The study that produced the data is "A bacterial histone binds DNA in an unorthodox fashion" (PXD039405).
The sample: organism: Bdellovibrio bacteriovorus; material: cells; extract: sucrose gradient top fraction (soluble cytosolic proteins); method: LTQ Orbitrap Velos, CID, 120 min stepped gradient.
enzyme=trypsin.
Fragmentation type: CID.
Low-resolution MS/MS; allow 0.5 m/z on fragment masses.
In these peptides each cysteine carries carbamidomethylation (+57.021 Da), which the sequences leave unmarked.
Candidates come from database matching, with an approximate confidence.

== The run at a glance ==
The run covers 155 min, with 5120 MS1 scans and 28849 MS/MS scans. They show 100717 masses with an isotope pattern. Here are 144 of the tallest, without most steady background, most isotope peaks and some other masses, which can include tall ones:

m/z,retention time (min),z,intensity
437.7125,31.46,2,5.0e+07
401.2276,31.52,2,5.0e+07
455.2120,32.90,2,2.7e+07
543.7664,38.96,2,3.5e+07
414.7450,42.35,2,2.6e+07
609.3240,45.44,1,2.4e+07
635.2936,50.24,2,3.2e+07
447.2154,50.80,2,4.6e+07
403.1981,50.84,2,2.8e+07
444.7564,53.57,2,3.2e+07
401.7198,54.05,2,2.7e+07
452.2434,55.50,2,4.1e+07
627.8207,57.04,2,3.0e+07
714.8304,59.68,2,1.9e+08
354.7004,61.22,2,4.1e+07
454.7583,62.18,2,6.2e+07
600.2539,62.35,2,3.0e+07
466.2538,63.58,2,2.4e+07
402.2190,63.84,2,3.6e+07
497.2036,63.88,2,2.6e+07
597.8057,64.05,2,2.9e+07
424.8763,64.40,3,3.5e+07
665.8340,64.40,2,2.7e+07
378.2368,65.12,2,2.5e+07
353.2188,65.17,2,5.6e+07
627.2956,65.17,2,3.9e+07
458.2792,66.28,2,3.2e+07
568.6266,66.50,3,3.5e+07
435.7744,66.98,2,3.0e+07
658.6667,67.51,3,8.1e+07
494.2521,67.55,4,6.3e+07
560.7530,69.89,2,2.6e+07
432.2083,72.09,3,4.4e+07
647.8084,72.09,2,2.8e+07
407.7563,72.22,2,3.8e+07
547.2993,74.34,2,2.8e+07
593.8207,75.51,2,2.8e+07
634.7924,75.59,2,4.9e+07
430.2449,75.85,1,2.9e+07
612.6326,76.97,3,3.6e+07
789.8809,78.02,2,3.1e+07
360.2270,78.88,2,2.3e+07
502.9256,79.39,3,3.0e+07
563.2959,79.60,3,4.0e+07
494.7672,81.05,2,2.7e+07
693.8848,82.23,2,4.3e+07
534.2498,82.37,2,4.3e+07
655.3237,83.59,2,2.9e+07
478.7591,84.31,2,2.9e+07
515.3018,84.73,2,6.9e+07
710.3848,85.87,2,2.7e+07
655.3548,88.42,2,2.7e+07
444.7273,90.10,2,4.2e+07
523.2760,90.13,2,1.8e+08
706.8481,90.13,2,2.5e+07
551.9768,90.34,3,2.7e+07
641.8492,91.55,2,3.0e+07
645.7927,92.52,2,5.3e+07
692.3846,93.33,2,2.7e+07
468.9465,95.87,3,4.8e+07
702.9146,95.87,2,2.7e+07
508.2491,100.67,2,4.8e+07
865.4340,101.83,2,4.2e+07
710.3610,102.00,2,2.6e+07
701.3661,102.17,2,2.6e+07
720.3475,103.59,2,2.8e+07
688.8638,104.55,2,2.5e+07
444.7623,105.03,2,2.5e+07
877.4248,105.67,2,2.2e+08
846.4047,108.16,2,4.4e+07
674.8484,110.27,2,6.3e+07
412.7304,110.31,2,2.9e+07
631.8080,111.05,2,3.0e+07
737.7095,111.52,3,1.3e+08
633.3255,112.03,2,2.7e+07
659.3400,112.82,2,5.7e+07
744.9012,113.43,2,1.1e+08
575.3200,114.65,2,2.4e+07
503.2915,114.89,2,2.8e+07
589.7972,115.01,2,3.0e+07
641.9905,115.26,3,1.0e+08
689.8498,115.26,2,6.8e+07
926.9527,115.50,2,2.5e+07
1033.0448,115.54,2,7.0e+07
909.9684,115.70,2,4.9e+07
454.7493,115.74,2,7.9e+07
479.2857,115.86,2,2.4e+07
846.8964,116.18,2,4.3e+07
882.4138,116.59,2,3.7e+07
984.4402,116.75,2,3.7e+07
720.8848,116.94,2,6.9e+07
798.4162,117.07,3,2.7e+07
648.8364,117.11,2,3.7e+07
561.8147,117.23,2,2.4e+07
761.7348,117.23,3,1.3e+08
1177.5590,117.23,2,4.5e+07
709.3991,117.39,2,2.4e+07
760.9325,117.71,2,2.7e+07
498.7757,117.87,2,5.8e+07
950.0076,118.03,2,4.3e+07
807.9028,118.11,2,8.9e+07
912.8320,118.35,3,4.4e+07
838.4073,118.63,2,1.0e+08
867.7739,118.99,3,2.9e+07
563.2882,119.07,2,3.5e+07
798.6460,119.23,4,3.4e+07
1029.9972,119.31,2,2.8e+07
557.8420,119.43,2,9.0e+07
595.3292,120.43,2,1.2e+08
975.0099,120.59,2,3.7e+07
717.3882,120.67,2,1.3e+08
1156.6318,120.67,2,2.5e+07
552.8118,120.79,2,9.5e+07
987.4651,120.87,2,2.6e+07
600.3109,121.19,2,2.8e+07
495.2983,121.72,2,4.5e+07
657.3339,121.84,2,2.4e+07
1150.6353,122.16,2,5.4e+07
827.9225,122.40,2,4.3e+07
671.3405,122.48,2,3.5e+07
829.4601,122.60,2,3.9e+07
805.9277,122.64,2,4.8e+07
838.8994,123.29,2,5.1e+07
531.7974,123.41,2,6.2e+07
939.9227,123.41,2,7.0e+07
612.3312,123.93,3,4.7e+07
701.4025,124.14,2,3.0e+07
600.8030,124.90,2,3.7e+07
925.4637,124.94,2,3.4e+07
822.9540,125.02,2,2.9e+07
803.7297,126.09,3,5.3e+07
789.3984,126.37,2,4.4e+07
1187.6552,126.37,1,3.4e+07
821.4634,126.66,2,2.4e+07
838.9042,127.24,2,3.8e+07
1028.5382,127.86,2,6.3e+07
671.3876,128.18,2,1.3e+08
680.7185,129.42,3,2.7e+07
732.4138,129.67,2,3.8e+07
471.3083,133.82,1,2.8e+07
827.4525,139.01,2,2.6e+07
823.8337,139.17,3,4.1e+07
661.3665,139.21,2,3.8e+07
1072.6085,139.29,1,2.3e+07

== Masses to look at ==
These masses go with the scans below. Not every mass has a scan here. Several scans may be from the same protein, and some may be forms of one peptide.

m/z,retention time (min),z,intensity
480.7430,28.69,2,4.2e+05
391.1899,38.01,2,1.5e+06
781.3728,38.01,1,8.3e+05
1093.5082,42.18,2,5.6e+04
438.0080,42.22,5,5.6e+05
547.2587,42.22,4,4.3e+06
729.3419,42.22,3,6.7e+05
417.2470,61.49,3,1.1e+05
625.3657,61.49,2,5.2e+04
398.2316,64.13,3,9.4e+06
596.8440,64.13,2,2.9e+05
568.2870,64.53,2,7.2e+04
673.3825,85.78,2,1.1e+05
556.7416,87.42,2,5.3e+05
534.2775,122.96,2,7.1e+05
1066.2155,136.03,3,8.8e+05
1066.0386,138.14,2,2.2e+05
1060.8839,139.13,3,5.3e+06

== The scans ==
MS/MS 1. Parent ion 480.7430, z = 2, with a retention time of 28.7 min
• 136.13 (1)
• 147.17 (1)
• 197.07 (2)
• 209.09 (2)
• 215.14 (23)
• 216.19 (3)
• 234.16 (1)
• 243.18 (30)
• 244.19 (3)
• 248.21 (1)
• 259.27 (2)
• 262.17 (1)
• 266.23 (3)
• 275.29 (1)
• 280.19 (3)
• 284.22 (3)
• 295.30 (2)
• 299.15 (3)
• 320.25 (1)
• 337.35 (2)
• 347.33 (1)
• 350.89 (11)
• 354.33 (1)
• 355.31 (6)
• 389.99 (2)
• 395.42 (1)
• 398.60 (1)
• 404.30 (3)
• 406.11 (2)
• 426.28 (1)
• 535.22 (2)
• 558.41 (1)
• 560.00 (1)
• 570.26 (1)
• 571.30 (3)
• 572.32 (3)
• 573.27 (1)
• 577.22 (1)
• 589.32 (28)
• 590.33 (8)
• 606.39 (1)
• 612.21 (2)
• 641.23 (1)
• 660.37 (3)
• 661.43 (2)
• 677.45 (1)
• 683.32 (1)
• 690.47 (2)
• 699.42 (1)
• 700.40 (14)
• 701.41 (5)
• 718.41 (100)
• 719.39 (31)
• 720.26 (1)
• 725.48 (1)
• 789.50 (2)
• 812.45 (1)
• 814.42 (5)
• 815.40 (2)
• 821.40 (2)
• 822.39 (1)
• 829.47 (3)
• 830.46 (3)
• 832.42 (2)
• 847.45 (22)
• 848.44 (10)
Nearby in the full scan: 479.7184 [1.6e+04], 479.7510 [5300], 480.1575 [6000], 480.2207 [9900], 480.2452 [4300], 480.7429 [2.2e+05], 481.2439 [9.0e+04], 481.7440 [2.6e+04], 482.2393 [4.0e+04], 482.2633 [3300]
Potential peptides: {"IEEYAAHK": "99%"}
Protein: DNA 3'-5' helicase (pcrA, Q6MI36)
Matched peaks: y2 (284.22), y3 (355.31), y5 (589.32), y6 (718.41), y7 (847.45), b2 (243.18), b7 (814.42), y2-H2O (266.23), y3-H2O (337.35), y5-H2O (571.30), y6-H2O (700.40), y6-H2O++ (350.89), y7-H2O (829.47), b6-NH3 (660.37), a2 (215.14), y5 M+1 (590.33), b6-NH3 M+1 (661.43), y6 M+1 (719.39), b7 M+1 (815.40), y7 M+1 (848.44)

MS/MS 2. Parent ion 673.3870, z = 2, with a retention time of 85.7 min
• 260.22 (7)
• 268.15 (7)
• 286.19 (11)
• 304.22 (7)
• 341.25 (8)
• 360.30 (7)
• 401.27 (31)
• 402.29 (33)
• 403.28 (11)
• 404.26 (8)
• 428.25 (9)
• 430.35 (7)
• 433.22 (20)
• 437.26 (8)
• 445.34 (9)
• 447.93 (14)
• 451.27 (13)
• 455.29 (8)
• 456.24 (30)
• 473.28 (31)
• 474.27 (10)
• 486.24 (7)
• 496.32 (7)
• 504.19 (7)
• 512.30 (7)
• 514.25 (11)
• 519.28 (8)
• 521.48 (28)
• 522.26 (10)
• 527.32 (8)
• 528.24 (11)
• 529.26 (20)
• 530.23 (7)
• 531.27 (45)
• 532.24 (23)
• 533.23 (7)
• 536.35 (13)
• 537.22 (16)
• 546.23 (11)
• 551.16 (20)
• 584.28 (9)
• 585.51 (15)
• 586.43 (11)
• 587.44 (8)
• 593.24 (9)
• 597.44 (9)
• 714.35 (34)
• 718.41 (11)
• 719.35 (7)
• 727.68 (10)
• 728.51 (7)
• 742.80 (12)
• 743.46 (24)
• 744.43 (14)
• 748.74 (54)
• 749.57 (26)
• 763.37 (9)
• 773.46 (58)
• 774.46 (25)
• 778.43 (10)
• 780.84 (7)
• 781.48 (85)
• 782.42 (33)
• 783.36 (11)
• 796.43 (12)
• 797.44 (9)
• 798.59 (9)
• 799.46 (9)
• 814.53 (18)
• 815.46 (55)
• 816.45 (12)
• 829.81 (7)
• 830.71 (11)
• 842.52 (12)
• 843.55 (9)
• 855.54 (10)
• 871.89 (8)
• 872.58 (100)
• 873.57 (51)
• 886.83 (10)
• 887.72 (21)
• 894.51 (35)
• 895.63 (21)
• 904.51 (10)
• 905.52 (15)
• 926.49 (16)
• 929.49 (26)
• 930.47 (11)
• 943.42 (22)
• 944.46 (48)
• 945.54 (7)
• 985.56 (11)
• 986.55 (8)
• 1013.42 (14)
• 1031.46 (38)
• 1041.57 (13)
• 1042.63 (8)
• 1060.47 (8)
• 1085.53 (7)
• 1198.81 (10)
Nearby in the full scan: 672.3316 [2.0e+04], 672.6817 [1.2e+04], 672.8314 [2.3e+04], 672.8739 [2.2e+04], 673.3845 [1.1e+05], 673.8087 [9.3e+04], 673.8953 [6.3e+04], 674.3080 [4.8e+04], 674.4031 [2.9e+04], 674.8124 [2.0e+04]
Potential peptides: {"SSANIVNGATAVIK with an M+1 precursor": "90%"}
Protein: DNA 3'-5' helicase (pcrA, Q6MI36)
Matched peaks: y2 (260.22), y4 (430.35), y5 (531.27), y8 (773.46), y9 (872.58), y10 (985.56), b4 (360.30), b5 (473.28), b8 (743.46), b9 (814.53), b12 (1085.53), b13 (1198.81), y3-H2O (341.25), y9-NH3 (855.54), b5-H2O (455.29), b5-NH3 (456.24), b9-H2O (796.43), a5 (445.34), b5 M+1 (474.27), b8 M+1 (744.43), y8 M+1 (774.46), y9 M+1 (873.57)

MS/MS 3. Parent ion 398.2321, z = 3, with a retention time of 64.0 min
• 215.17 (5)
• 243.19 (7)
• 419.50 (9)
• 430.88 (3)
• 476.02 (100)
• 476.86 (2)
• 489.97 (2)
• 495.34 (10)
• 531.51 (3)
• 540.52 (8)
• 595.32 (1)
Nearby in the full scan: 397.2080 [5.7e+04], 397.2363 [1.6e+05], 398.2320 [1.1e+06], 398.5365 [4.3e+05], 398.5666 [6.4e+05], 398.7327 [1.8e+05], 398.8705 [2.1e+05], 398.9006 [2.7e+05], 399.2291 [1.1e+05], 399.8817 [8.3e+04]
Potential peptides: {"LELGQGAHIVR": "90%"}
Protein: Peptidyl-prolyl cis-trans isomerase (slyD, Q6MQW6)
Matched peaks: y5 (595.32), y8++ (419.50), y9++ (476.02), y10++ (540.52), b2 (243.19), y10-H2O++ (531.51), a2 (215.17)

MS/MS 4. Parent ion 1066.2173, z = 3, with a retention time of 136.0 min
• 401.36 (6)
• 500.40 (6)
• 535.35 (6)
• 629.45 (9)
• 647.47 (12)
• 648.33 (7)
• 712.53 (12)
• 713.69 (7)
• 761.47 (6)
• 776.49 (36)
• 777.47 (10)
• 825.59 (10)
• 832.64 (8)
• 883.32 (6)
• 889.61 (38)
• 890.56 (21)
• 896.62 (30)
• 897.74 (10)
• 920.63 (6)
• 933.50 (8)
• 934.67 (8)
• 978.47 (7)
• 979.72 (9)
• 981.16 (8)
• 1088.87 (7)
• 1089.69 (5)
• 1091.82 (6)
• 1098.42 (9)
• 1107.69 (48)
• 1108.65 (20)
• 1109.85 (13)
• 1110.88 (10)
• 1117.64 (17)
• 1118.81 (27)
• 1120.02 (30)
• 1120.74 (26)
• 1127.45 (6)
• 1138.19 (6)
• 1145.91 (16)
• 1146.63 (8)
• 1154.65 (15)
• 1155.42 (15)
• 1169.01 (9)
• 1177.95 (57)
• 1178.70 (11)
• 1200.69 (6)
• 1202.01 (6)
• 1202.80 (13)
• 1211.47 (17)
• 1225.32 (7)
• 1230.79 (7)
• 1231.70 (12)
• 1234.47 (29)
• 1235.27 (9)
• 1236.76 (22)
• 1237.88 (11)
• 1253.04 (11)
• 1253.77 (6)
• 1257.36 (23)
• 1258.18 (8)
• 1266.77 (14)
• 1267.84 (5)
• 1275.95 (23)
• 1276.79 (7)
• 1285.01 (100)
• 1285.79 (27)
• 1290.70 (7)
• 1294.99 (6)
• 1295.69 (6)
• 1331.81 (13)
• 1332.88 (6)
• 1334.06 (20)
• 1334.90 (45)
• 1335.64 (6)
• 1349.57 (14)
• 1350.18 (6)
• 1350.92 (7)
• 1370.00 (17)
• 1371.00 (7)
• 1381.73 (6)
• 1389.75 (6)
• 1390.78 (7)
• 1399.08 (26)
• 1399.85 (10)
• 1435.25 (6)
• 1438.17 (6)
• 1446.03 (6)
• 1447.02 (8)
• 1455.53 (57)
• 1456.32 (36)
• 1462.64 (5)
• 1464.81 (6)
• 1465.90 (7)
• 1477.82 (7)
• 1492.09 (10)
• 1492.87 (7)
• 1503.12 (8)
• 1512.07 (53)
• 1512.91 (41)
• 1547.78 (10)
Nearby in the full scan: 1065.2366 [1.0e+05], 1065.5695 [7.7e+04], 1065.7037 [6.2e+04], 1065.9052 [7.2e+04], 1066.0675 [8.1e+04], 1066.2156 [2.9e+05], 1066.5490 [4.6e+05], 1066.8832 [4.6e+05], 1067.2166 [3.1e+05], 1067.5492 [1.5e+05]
Potential peptides: {"ITDEAVTLDGNHPLAGQDLEFAIEM(ox)VLIR": "99%"}
Protein: Peptidyl-prolyl cis-trans isomerase (slyD, Q6MQW6)
Matched peaks: y3 (401.36), y4 (500.40), y5 (647.47), y6 (776.49), y7 (889.61), y9 (1107.69), y10 (1236.76), y12 (1464.81), y19++ (1091.82), y20++ (1120.02), y21++ (1177.95), y22++ (1234.47), y23++ (1285.01), y25++ (1370.00), y27++ (1492.09), b15 (1547.78), b19++ (981.16), b22++ (1154.65), b23++ (1211.47), b26++ (1399.08), b27++ (1455.53), b28++ (1512.07), y11-H2O (1331.81), b6 or y5-H2O (629.45), y14++ or b8-H2O (825.59), b12 or b24-H2O++ (1266.77), b24++ or y23-H2O++ (1275.95), b25++ or y11 (1349.57), y5 M+1 (648.33), y6 M+1 (777.47), y7 M+1 (890.56), y9 M+1 (1108.65), y10 M+1 (1237.88)

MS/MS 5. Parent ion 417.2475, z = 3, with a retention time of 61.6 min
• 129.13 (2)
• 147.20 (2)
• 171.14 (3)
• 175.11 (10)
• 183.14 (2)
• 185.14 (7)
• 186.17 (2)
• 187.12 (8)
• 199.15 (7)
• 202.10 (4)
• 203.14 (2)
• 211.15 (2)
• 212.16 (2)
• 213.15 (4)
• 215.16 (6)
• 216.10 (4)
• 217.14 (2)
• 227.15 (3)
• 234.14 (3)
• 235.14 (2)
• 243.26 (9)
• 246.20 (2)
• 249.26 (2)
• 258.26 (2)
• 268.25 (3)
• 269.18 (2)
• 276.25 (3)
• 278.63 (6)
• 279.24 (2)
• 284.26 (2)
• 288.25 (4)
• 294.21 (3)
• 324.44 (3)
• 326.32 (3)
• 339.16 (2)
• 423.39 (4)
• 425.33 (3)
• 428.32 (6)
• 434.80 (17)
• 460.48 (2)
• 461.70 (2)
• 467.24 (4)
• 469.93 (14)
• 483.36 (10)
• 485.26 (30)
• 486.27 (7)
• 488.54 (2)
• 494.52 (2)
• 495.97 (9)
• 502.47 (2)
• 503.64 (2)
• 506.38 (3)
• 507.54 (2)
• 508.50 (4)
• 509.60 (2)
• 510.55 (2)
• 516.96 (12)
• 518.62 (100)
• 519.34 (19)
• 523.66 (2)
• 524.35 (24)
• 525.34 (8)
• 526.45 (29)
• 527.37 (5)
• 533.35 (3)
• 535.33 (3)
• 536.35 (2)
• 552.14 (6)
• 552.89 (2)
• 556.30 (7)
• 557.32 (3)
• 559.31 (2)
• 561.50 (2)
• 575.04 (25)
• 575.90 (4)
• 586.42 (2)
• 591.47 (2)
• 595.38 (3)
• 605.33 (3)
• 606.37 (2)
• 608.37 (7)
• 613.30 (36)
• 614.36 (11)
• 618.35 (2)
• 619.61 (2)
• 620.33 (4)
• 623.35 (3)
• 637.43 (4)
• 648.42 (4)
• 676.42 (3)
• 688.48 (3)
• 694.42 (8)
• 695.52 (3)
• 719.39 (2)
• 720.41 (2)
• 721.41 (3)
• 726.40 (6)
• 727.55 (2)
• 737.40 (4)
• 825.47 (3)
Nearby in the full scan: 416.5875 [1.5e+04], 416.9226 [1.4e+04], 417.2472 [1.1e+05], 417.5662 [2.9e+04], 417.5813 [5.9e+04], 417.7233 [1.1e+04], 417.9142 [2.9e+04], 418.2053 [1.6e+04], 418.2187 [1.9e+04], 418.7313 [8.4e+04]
Potential peptides: {"TPIIVIGAGGHSK": "99%"}
Protein: Putative acetyltransferase (Bd1699, Q6MMD6)
Matched peaks: y1 (147.20), y2 (234.14), y4 (428.32), y5 (485.26), y6 (556.30), y7 (613.30), y8 (726.40), y9 (825.47), y10++ (469.93), y11++ (526.45), y12++ (575.04), b2 (199.15), b4 (425.33), b5 (524.35), b6 (637.43), b7 (694.42), y5-H2O (467.24), b3-H2O (294.21), b5-H2O (506.38), a2 (171.14), y5++ or y8+++ (243.26), y5 M+1 (486.27), b5 M+1 (525.34), y6 M+1 (557.32), y7 M+1 (614.36), b7 M+1 (695.52), y8 M+1 (727.55)

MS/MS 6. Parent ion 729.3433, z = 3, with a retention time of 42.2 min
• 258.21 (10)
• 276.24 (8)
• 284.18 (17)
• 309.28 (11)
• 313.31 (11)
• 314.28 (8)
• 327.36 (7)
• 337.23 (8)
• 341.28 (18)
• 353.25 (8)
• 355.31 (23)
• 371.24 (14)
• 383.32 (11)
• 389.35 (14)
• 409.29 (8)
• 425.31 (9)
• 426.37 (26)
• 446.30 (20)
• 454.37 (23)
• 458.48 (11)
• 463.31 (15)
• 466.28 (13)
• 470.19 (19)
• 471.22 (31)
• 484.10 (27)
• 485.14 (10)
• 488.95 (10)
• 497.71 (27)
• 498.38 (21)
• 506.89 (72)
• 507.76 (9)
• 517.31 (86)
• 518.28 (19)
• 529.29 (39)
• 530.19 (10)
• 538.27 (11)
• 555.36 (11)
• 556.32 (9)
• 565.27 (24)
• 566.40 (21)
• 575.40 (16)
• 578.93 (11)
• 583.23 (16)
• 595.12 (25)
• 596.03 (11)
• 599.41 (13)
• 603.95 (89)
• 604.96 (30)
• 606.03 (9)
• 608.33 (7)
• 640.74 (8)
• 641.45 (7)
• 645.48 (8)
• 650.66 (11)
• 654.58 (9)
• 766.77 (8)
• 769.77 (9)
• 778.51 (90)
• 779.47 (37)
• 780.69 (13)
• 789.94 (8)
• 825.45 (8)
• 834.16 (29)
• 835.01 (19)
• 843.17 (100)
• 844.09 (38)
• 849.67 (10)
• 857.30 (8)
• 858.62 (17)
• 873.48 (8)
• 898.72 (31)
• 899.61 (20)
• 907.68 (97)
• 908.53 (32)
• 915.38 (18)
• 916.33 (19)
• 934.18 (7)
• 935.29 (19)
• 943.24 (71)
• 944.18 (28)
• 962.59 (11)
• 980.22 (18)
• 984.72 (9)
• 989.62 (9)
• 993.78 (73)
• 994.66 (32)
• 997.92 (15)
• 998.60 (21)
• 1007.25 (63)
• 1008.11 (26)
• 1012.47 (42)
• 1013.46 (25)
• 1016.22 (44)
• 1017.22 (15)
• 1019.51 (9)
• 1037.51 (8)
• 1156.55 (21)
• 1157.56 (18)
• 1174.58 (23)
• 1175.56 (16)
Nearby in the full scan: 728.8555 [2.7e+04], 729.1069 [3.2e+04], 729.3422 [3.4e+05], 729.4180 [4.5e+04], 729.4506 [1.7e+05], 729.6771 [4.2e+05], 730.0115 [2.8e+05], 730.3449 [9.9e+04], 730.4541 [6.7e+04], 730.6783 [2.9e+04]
Potential peptides: {"EATAEEVLHGHPHGLHGNSGH": "99%"}
Protein: Peptidyl-prolyl cis-trans isomerase (slyD, Q6MQW6)
Matched peaks: y5 (471.22), y6 (608.33), y9 (915.38), y10 (1012.47), y10++ (506.89), y11++ (575.40), y12++ (603.95), y16++ (843.17), y17++ (907.68), y18++ (943.24), y19++ (993.78), b10 (1037.51), b11 (1174.58), b15++ (789.94), b16++ (858.62), b20++ (1016.22), y18-H2O++ (934.18), b3-H2O (284.18), b8-H2O (825.45), y8 or y15++ (778.51), y10 M+1 (1013.46), b11 M+1 (1175.56)

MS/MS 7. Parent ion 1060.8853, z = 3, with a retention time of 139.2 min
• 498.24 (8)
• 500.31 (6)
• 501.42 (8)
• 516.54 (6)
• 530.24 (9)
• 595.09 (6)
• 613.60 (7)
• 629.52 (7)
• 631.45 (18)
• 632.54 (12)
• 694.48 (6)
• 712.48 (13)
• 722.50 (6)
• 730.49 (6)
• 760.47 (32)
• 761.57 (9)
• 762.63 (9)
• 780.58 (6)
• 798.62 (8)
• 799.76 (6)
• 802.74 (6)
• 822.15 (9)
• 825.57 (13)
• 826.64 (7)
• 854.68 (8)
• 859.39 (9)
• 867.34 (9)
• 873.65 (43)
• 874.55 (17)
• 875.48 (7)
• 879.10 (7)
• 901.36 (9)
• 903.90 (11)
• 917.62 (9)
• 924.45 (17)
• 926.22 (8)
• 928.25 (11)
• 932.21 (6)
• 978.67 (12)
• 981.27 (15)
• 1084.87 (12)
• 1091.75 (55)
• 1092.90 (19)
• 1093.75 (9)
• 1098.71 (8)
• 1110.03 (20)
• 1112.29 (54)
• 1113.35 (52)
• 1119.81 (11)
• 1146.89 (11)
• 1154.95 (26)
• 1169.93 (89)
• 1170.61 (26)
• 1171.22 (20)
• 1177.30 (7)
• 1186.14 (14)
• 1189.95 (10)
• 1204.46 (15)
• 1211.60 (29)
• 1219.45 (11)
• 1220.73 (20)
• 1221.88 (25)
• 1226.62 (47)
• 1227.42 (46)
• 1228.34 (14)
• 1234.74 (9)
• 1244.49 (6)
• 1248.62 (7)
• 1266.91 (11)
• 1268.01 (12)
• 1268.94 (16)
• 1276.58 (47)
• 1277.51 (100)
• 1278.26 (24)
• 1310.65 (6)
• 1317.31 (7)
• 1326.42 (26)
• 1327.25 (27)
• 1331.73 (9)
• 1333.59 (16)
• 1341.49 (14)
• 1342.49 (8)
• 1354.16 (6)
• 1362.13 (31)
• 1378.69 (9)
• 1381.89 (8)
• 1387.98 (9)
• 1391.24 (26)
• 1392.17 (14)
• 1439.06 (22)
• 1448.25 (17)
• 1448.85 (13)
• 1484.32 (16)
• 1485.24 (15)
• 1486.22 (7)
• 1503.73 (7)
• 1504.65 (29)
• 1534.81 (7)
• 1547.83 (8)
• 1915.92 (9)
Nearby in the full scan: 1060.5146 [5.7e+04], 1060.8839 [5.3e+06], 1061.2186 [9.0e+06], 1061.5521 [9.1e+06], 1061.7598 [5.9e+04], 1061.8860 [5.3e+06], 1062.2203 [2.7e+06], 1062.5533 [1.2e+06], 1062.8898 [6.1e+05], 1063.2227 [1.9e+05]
Against scan 4, this peptide measures about 16.00 Da lighter. Shared peaks include scan 4's b15, b19++, b22++ and y4. Moved by the same mass, divided by the ion's charge: scan 4's b28++ to 1503.73, y5 to 631.45, y6 to 760.47, y7 to 873.65, y9 to 1091.75.
Potential peptides: {"ITDEAVTLDGNHPLAGQDLEFAIEMVLIR": "99%"}
Protein: Peptidyl-prolyl cis-trans isomerase (slyD, Q6MQW6)
Matched peaks: y4 (500.31), y5 (631.45), y6 (760.47), y7 (873.65), y9 (1091.75), y10 (1220.73), y11 (1333.59), y12 (1448.85), y20++ (1112.29), y21++ (1169.93), y22++ (1226.62), y23++ (1276.58), y24++ (1326.42), y25++ (1362.13), b5 (530.24), b6 (629.52), b7 (730.49), b15 (1547.83), b17++ (867.34), b18++ (924.45), b19++ (981.27), b22++ (1154.95), b25++ (1341.49), b28++ (1503.73), y5-H2O (613.60), y24-H2O++ (1317.31), b7-H2O (712.48), b8-H2O (825.57), b12-H2O (1248.62), b26-H2O++ (1381.89), b24-H2O++ or b12 (1266.91), y6 M+1 (761.57), b8-H2O M+1 (826.64), y7 M+1 (874.55), y9 M+1 (1092.90)

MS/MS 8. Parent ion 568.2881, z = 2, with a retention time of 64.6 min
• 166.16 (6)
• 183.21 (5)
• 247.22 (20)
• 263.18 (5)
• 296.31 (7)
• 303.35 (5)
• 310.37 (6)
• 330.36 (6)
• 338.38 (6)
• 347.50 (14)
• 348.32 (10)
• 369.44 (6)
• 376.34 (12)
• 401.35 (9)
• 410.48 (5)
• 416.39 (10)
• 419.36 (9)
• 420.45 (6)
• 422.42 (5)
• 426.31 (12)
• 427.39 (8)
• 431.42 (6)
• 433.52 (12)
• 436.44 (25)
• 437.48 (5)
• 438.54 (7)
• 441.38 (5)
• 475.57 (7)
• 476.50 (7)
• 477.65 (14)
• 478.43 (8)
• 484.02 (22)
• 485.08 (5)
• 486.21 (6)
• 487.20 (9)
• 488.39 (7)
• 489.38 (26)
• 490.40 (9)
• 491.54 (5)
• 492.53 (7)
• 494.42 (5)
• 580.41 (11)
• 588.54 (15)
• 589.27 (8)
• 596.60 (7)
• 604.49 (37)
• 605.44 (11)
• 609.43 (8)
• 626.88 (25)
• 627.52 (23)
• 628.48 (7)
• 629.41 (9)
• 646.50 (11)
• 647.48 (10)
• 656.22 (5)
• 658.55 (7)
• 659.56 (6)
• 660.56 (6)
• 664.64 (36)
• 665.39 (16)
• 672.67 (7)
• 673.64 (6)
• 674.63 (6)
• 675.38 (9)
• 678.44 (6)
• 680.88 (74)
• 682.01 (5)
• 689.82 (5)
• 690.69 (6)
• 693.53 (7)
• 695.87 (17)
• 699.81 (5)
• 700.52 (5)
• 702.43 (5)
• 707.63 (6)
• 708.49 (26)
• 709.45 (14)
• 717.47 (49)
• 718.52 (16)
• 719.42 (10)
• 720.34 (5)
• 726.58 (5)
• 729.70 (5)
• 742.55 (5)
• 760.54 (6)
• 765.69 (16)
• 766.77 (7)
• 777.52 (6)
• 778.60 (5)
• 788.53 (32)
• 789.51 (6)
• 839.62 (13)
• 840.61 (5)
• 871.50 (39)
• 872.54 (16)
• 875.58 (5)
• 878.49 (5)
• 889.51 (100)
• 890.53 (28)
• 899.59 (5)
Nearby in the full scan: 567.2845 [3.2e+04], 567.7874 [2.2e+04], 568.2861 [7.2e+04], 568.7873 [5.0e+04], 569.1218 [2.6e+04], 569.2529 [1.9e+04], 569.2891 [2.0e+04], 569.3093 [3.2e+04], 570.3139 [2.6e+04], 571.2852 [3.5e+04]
Potential peptides: {"VM(ox)TALDINDK": "99%"}
Protein: DNA 3'-5' helicase (pcrA, Q6MI36)
Matched peaks: y3 (376.34), y4 (489.38), y5 (604.49), y6 (717.47), y7 (788.53), y8 (889.51), b2 (247.22), b4 (419.36), b7 (760.54), b4-H2O (401.35), b6-H2O (629.41), b7-H2O (742.55), y4 M+1 (490.40), y5 M+1 (605.44), y6 M+1 (718.52), y7 M+1 (789.51), y8 M+1 (890.53)

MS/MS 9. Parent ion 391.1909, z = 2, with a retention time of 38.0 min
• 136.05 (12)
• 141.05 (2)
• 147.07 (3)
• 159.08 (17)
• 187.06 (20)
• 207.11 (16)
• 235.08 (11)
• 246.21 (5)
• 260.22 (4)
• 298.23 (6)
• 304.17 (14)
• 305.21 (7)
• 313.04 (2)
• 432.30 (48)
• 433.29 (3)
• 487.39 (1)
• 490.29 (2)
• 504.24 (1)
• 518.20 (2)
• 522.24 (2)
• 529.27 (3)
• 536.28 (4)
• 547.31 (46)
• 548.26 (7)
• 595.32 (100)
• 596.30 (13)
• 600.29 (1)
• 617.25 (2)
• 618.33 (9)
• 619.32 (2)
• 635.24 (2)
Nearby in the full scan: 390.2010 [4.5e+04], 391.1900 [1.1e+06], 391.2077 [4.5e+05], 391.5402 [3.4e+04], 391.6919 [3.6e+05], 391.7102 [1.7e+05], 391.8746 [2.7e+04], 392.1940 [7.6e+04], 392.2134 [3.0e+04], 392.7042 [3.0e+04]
Potential peptides: {"DAYGEVK": "98%"}
Protein: Peptidyl-prolyl cis-trans isomerase (slyD, Q6MQW6)
Matched peaks: y1 (147.07), y2 (246.21), y4 (432.30), y5 (595.32), y5++ (298.23), b2 (187.06), b5 (536.28), b6 (635.24), b5-H2O (518.20), b6-H2O (617.25), a2 (159.08), Imm-Y (136.05), y4 M+1 (433.29), y5 M+1 (596.30)

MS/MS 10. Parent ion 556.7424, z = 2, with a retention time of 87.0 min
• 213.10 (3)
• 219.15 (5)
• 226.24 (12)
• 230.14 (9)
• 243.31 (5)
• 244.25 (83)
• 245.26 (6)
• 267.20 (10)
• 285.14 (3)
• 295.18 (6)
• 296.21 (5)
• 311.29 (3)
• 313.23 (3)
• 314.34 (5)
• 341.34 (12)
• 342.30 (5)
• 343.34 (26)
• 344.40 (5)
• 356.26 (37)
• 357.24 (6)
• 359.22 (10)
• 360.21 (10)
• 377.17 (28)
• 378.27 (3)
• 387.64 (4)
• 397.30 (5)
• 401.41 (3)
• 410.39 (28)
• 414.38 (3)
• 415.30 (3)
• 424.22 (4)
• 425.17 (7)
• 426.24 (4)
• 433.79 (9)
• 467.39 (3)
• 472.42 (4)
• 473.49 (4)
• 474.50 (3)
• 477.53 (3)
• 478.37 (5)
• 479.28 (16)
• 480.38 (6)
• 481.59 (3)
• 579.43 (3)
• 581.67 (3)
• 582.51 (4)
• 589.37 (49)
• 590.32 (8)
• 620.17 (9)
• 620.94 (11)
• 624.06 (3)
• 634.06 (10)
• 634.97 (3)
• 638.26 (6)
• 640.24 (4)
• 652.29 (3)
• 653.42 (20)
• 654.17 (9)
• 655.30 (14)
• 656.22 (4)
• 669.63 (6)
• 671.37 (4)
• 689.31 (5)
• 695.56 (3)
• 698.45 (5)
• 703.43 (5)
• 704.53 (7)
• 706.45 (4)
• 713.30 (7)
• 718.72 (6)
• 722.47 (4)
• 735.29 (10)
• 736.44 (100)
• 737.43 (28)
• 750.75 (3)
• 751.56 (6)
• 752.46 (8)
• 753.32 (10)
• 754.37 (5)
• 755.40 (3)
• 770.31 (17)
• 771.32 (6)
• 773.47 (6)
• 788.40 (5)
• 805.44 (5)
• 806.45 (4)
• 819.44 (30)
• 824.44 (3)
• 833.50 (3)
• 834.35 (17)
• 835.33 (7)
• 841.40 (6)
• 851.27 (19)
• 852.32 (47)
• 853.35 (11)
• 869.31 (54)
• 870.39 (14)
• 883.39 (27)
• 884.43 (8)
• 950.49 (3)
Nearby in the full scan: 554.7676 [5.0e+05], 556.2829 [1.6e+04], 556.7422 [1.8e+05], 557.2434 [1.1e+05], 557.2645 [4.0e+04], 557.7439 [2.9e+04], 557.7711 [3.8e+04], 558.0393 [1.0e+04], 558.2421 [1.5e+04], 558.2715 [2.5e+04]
Potential peptides: {"DNM(ox)FMDVPK": "99%"}
Protein: Peptidyl-prolyl cis-trans isomerase (slyD, Q6MQW6)
Matched peaks: y2 (244.25), y3 (343.34), y5 (589.37), y6 (736.44), y7 (883.39), b2 (230.14), b3 (377.17), b5 (655.30), b6 (770.31), b7 (869.31), y2-H2O (226.24), b2-NH3 (213.10), b3-H2O (359.22), b3-NH3 (360.21), b5-NH3 (638.26), b6-NH3 (753.32), b7-H2O (851.27), b7-NH3 (852.32), b3 M+1 (378.27), y5 M+1 (590.32), b5 M+1 (656.22), y6 M+1 (737.43), b6-NH3 M+1 (754.37), b6 M+1 (771.32), b7-NH3 M+1 (853.35), b7 M+1 (870.39), y7 M+1 (884.43)

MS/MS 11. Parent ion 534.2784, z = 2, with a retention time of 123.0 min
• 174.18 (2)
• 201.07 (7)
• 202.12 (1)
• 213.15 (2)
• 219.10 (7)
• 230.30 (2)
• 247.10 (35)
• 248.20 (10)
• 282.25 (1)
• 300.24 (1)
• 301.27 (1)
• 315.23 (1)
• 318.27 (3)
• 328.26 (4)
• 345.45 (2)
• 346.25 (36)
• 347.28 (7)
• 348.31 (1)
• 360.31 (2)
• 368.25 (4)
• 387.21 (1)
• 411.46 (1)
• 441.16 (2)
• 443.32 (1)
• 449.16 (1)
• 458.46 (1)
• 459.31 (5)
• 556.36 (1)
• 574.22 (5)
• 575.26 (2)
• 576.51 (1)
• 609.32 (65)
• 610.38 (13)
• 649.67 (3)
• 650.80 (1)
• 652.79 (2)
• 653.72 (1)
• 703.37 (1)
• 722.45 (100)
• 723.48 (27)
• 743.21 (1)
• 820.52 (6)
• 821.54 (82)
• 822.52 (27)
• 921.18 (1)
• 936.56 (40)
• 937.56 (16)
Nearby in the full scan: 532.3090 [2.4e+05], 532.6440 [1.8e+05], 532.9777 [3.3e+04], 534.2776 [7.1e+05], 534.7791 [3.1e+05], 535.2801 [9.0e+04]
Potential peptides: {"MDVLDFVTK": "99%"}
Protein: DNA 3'-5' helicase (pcrA, Q6MI36)
Matched peaks: y2 (248.20), y3 (347.28), y5 (609.32), y6 (722.45), y7 (821.54), y8 (936.56), b2 (247.10), b3 (346.25), b4 (459.31), b5 (574.22), b7 (820.52), b3-H2O (328.26), b4-H2O (441.16), a2 (219.10), a3 (318.27), b5 M+1 (575.26), y5 M+1 (610.38), y6 M+1 (723.48), y7 M+1 (822.52), y8 M+1 (937.56)

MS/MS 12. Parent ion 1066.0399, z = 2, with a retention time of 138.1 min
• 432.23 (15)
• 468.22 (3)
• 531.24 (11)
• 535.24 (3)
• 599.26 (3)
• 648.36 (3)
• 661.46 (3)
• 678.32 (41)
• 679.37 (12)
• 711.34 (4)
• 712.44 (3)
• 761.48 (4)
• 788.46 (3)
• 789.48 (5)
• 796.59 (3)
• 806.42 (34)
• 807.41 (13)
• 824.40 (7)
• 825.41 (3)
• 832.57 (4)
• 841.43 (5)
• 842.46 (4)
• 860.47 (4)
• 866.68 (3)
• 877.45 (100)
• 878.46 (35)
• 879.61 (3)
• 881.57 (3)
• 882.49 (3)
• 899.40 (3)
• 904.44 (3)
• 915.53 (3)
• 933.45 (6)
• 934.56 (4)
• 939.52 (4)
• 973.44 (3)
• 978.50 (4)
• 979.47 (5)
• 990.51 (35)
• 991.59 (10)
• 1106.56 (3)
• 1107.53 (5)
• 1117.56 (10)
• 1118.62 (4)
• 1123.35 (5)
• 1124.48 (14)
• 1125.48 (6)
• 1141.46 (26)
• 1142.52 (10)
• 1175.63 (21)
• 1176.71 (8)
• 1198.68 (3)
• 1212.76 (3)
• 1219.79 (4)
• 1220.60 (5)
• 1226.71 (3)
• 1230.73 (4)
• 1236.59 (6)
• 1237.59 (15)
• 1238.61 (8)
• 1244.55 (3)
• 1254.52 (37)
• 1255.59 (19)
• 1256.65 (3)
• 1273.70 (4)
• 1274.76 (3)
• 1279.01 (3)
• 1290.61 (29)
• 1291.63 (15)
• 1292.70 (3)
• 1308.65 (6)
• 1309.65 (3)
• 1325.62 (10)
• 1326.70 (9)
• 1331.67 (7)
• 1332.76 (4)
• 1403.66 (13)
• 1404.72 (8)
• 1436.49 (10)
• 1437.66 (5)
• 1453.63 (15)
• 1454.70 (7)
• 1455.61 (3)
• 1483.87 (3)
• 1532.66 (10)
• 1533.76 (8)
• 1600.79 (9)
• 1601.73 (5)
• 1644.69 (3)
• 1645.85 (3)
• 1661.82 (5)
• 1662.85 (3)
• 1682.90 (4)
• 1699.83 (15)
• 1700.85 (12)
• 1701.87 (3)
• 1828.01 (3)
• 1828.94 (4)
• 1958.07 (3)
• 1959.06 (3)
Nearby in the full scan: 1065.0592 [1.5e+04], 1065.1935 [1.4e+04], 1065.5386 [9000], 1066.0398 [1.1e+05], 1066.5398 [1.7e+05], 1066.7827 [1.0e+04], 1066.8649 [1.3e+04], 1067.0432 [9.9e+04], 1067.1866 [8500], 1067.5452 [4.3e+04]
Potential peptides: {"IENLEELDNAIAQFVQER": "99%"}
Protein: DNA 3'-5' helicase (pcrA, Q6MI36)
Matched peaks: y3 (432.23), y4 (531.24), y5 (678.32), y6 (806.42), y7 (877.45), y8 (990.51), y10 (1175.63), y11 (1290.61), y12 (1403.66), y13 (1532.66), y14 (1661.82), b5 (599.26), b7 (841.43), b10 (1141.46), b11 (1254.52), b12 (1325.62), b13 (1453.63), b14 (1600.79), b15 (1699.83), b16 (1828.01), y6-H2O (788.46), y7-NH3 (860.47), y8-NH3 (973.44), y14-NH3 (1644.69), b6-NH3 (711.34), b7-NH3 (824.40), b8-NH3 (939.52), b10-NH3 (1124.48), b11-H2O (1236.59), b11-NH3 (1237.59), b12-NH3 (1308.65), y5 M+1 (679.37), y6 M+1 (807.41), b7-NH3 M+1 (825.41), y7 M+1 (878.46), y8 M+1 (991.59), b10-NH3 M+1 (1125.48), b10 M+1 (1142.52), y10 M+1 (1176.71), b11-NH3 M+1 (1238.61), b11 M+1 (1255.59), y11 M+1 (1291.63), b12-NH3 M+1 (1309.65), b12 M+1 (1326.70), y12 M+1 (1404.72), b13 M+1 (1454.70), y13 M+1 (1533.76), b14 M+1 (1601.73), y14-NH3 M+1 (1645.85), y14 M+1 (1662.85), b15 M+1 (1700.85), b16 M+1 (1828.94)

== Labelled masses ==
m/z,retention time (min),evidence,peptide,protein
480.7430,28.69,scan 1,IEEYAAHK,pcrA
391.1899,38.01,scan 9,DAYGEVK,slyD
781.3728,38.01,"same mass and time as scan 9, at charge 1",DAYGEVK,slyD
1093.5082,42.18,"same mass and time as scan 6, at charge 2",EATAEEVLHGHPHGLHGNSGH,slyD
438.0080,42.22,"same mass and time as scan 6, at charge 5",EATAEEVLHGHPHGLHGNSGH,slyD
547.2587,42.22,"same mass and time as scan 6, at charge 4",EATAEEVLHGHPHGLHGNSGH,slyD
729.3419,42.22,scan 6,EATAEEVLHGHPHGLHGNSGH,slyD
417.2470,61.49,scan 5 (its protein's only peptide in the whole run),TPIIVIGAGGHSK,Putative acetyltransferase (Q6MMD6) (rests on one peptide)
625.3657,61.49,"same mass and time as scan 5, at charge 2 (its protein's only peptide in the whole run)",TPIIVIGAGGHSK,Putative acetyltransferase (Q6MMD6) (rests on one peptide)
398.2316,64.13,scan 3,LELGQGAHIVR,slyD
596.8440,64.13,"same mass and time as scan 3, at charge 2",LELGQGAHIVR,slyD
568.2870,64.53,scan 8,VM(ox)TALDINDK,pcrA
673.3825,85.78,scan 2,SSANIVNGATAVIK with an M+1 precursor,pcrA
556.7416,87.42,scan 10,DNM(ox)FMDVPK,slyD
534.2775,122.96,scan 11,MDVLDFVTK,pcrA
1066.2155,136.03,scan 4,ITDEAVTLDGNHPLAGQDLEFAIEM(ox)VLIR,slyD
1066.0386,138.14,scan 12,IENLEELDNAIAQFVQER,pcrA
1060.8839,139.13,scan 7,ITDEAVTLDGNHPLAGQDLEFAIEMVLIR,slyD

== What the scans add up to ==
- Scans 1, 2, 8, 11 and 12: 5 peptides of DNA 3'-5' helicase (pcrA, Q6MI36). These scans cover residues 1-9, 131-140, 291-304, 433-440 and 513-530 of its 762 residues.
- Scans 3, 4, 6, 7, 9 and 10: 5 peptides of Peptidyl-prolyl cis-trans isomerase (slyD, Q6MQW6). These scans cover residues 62-77, 94-104 and 108-157 of its 157 residues.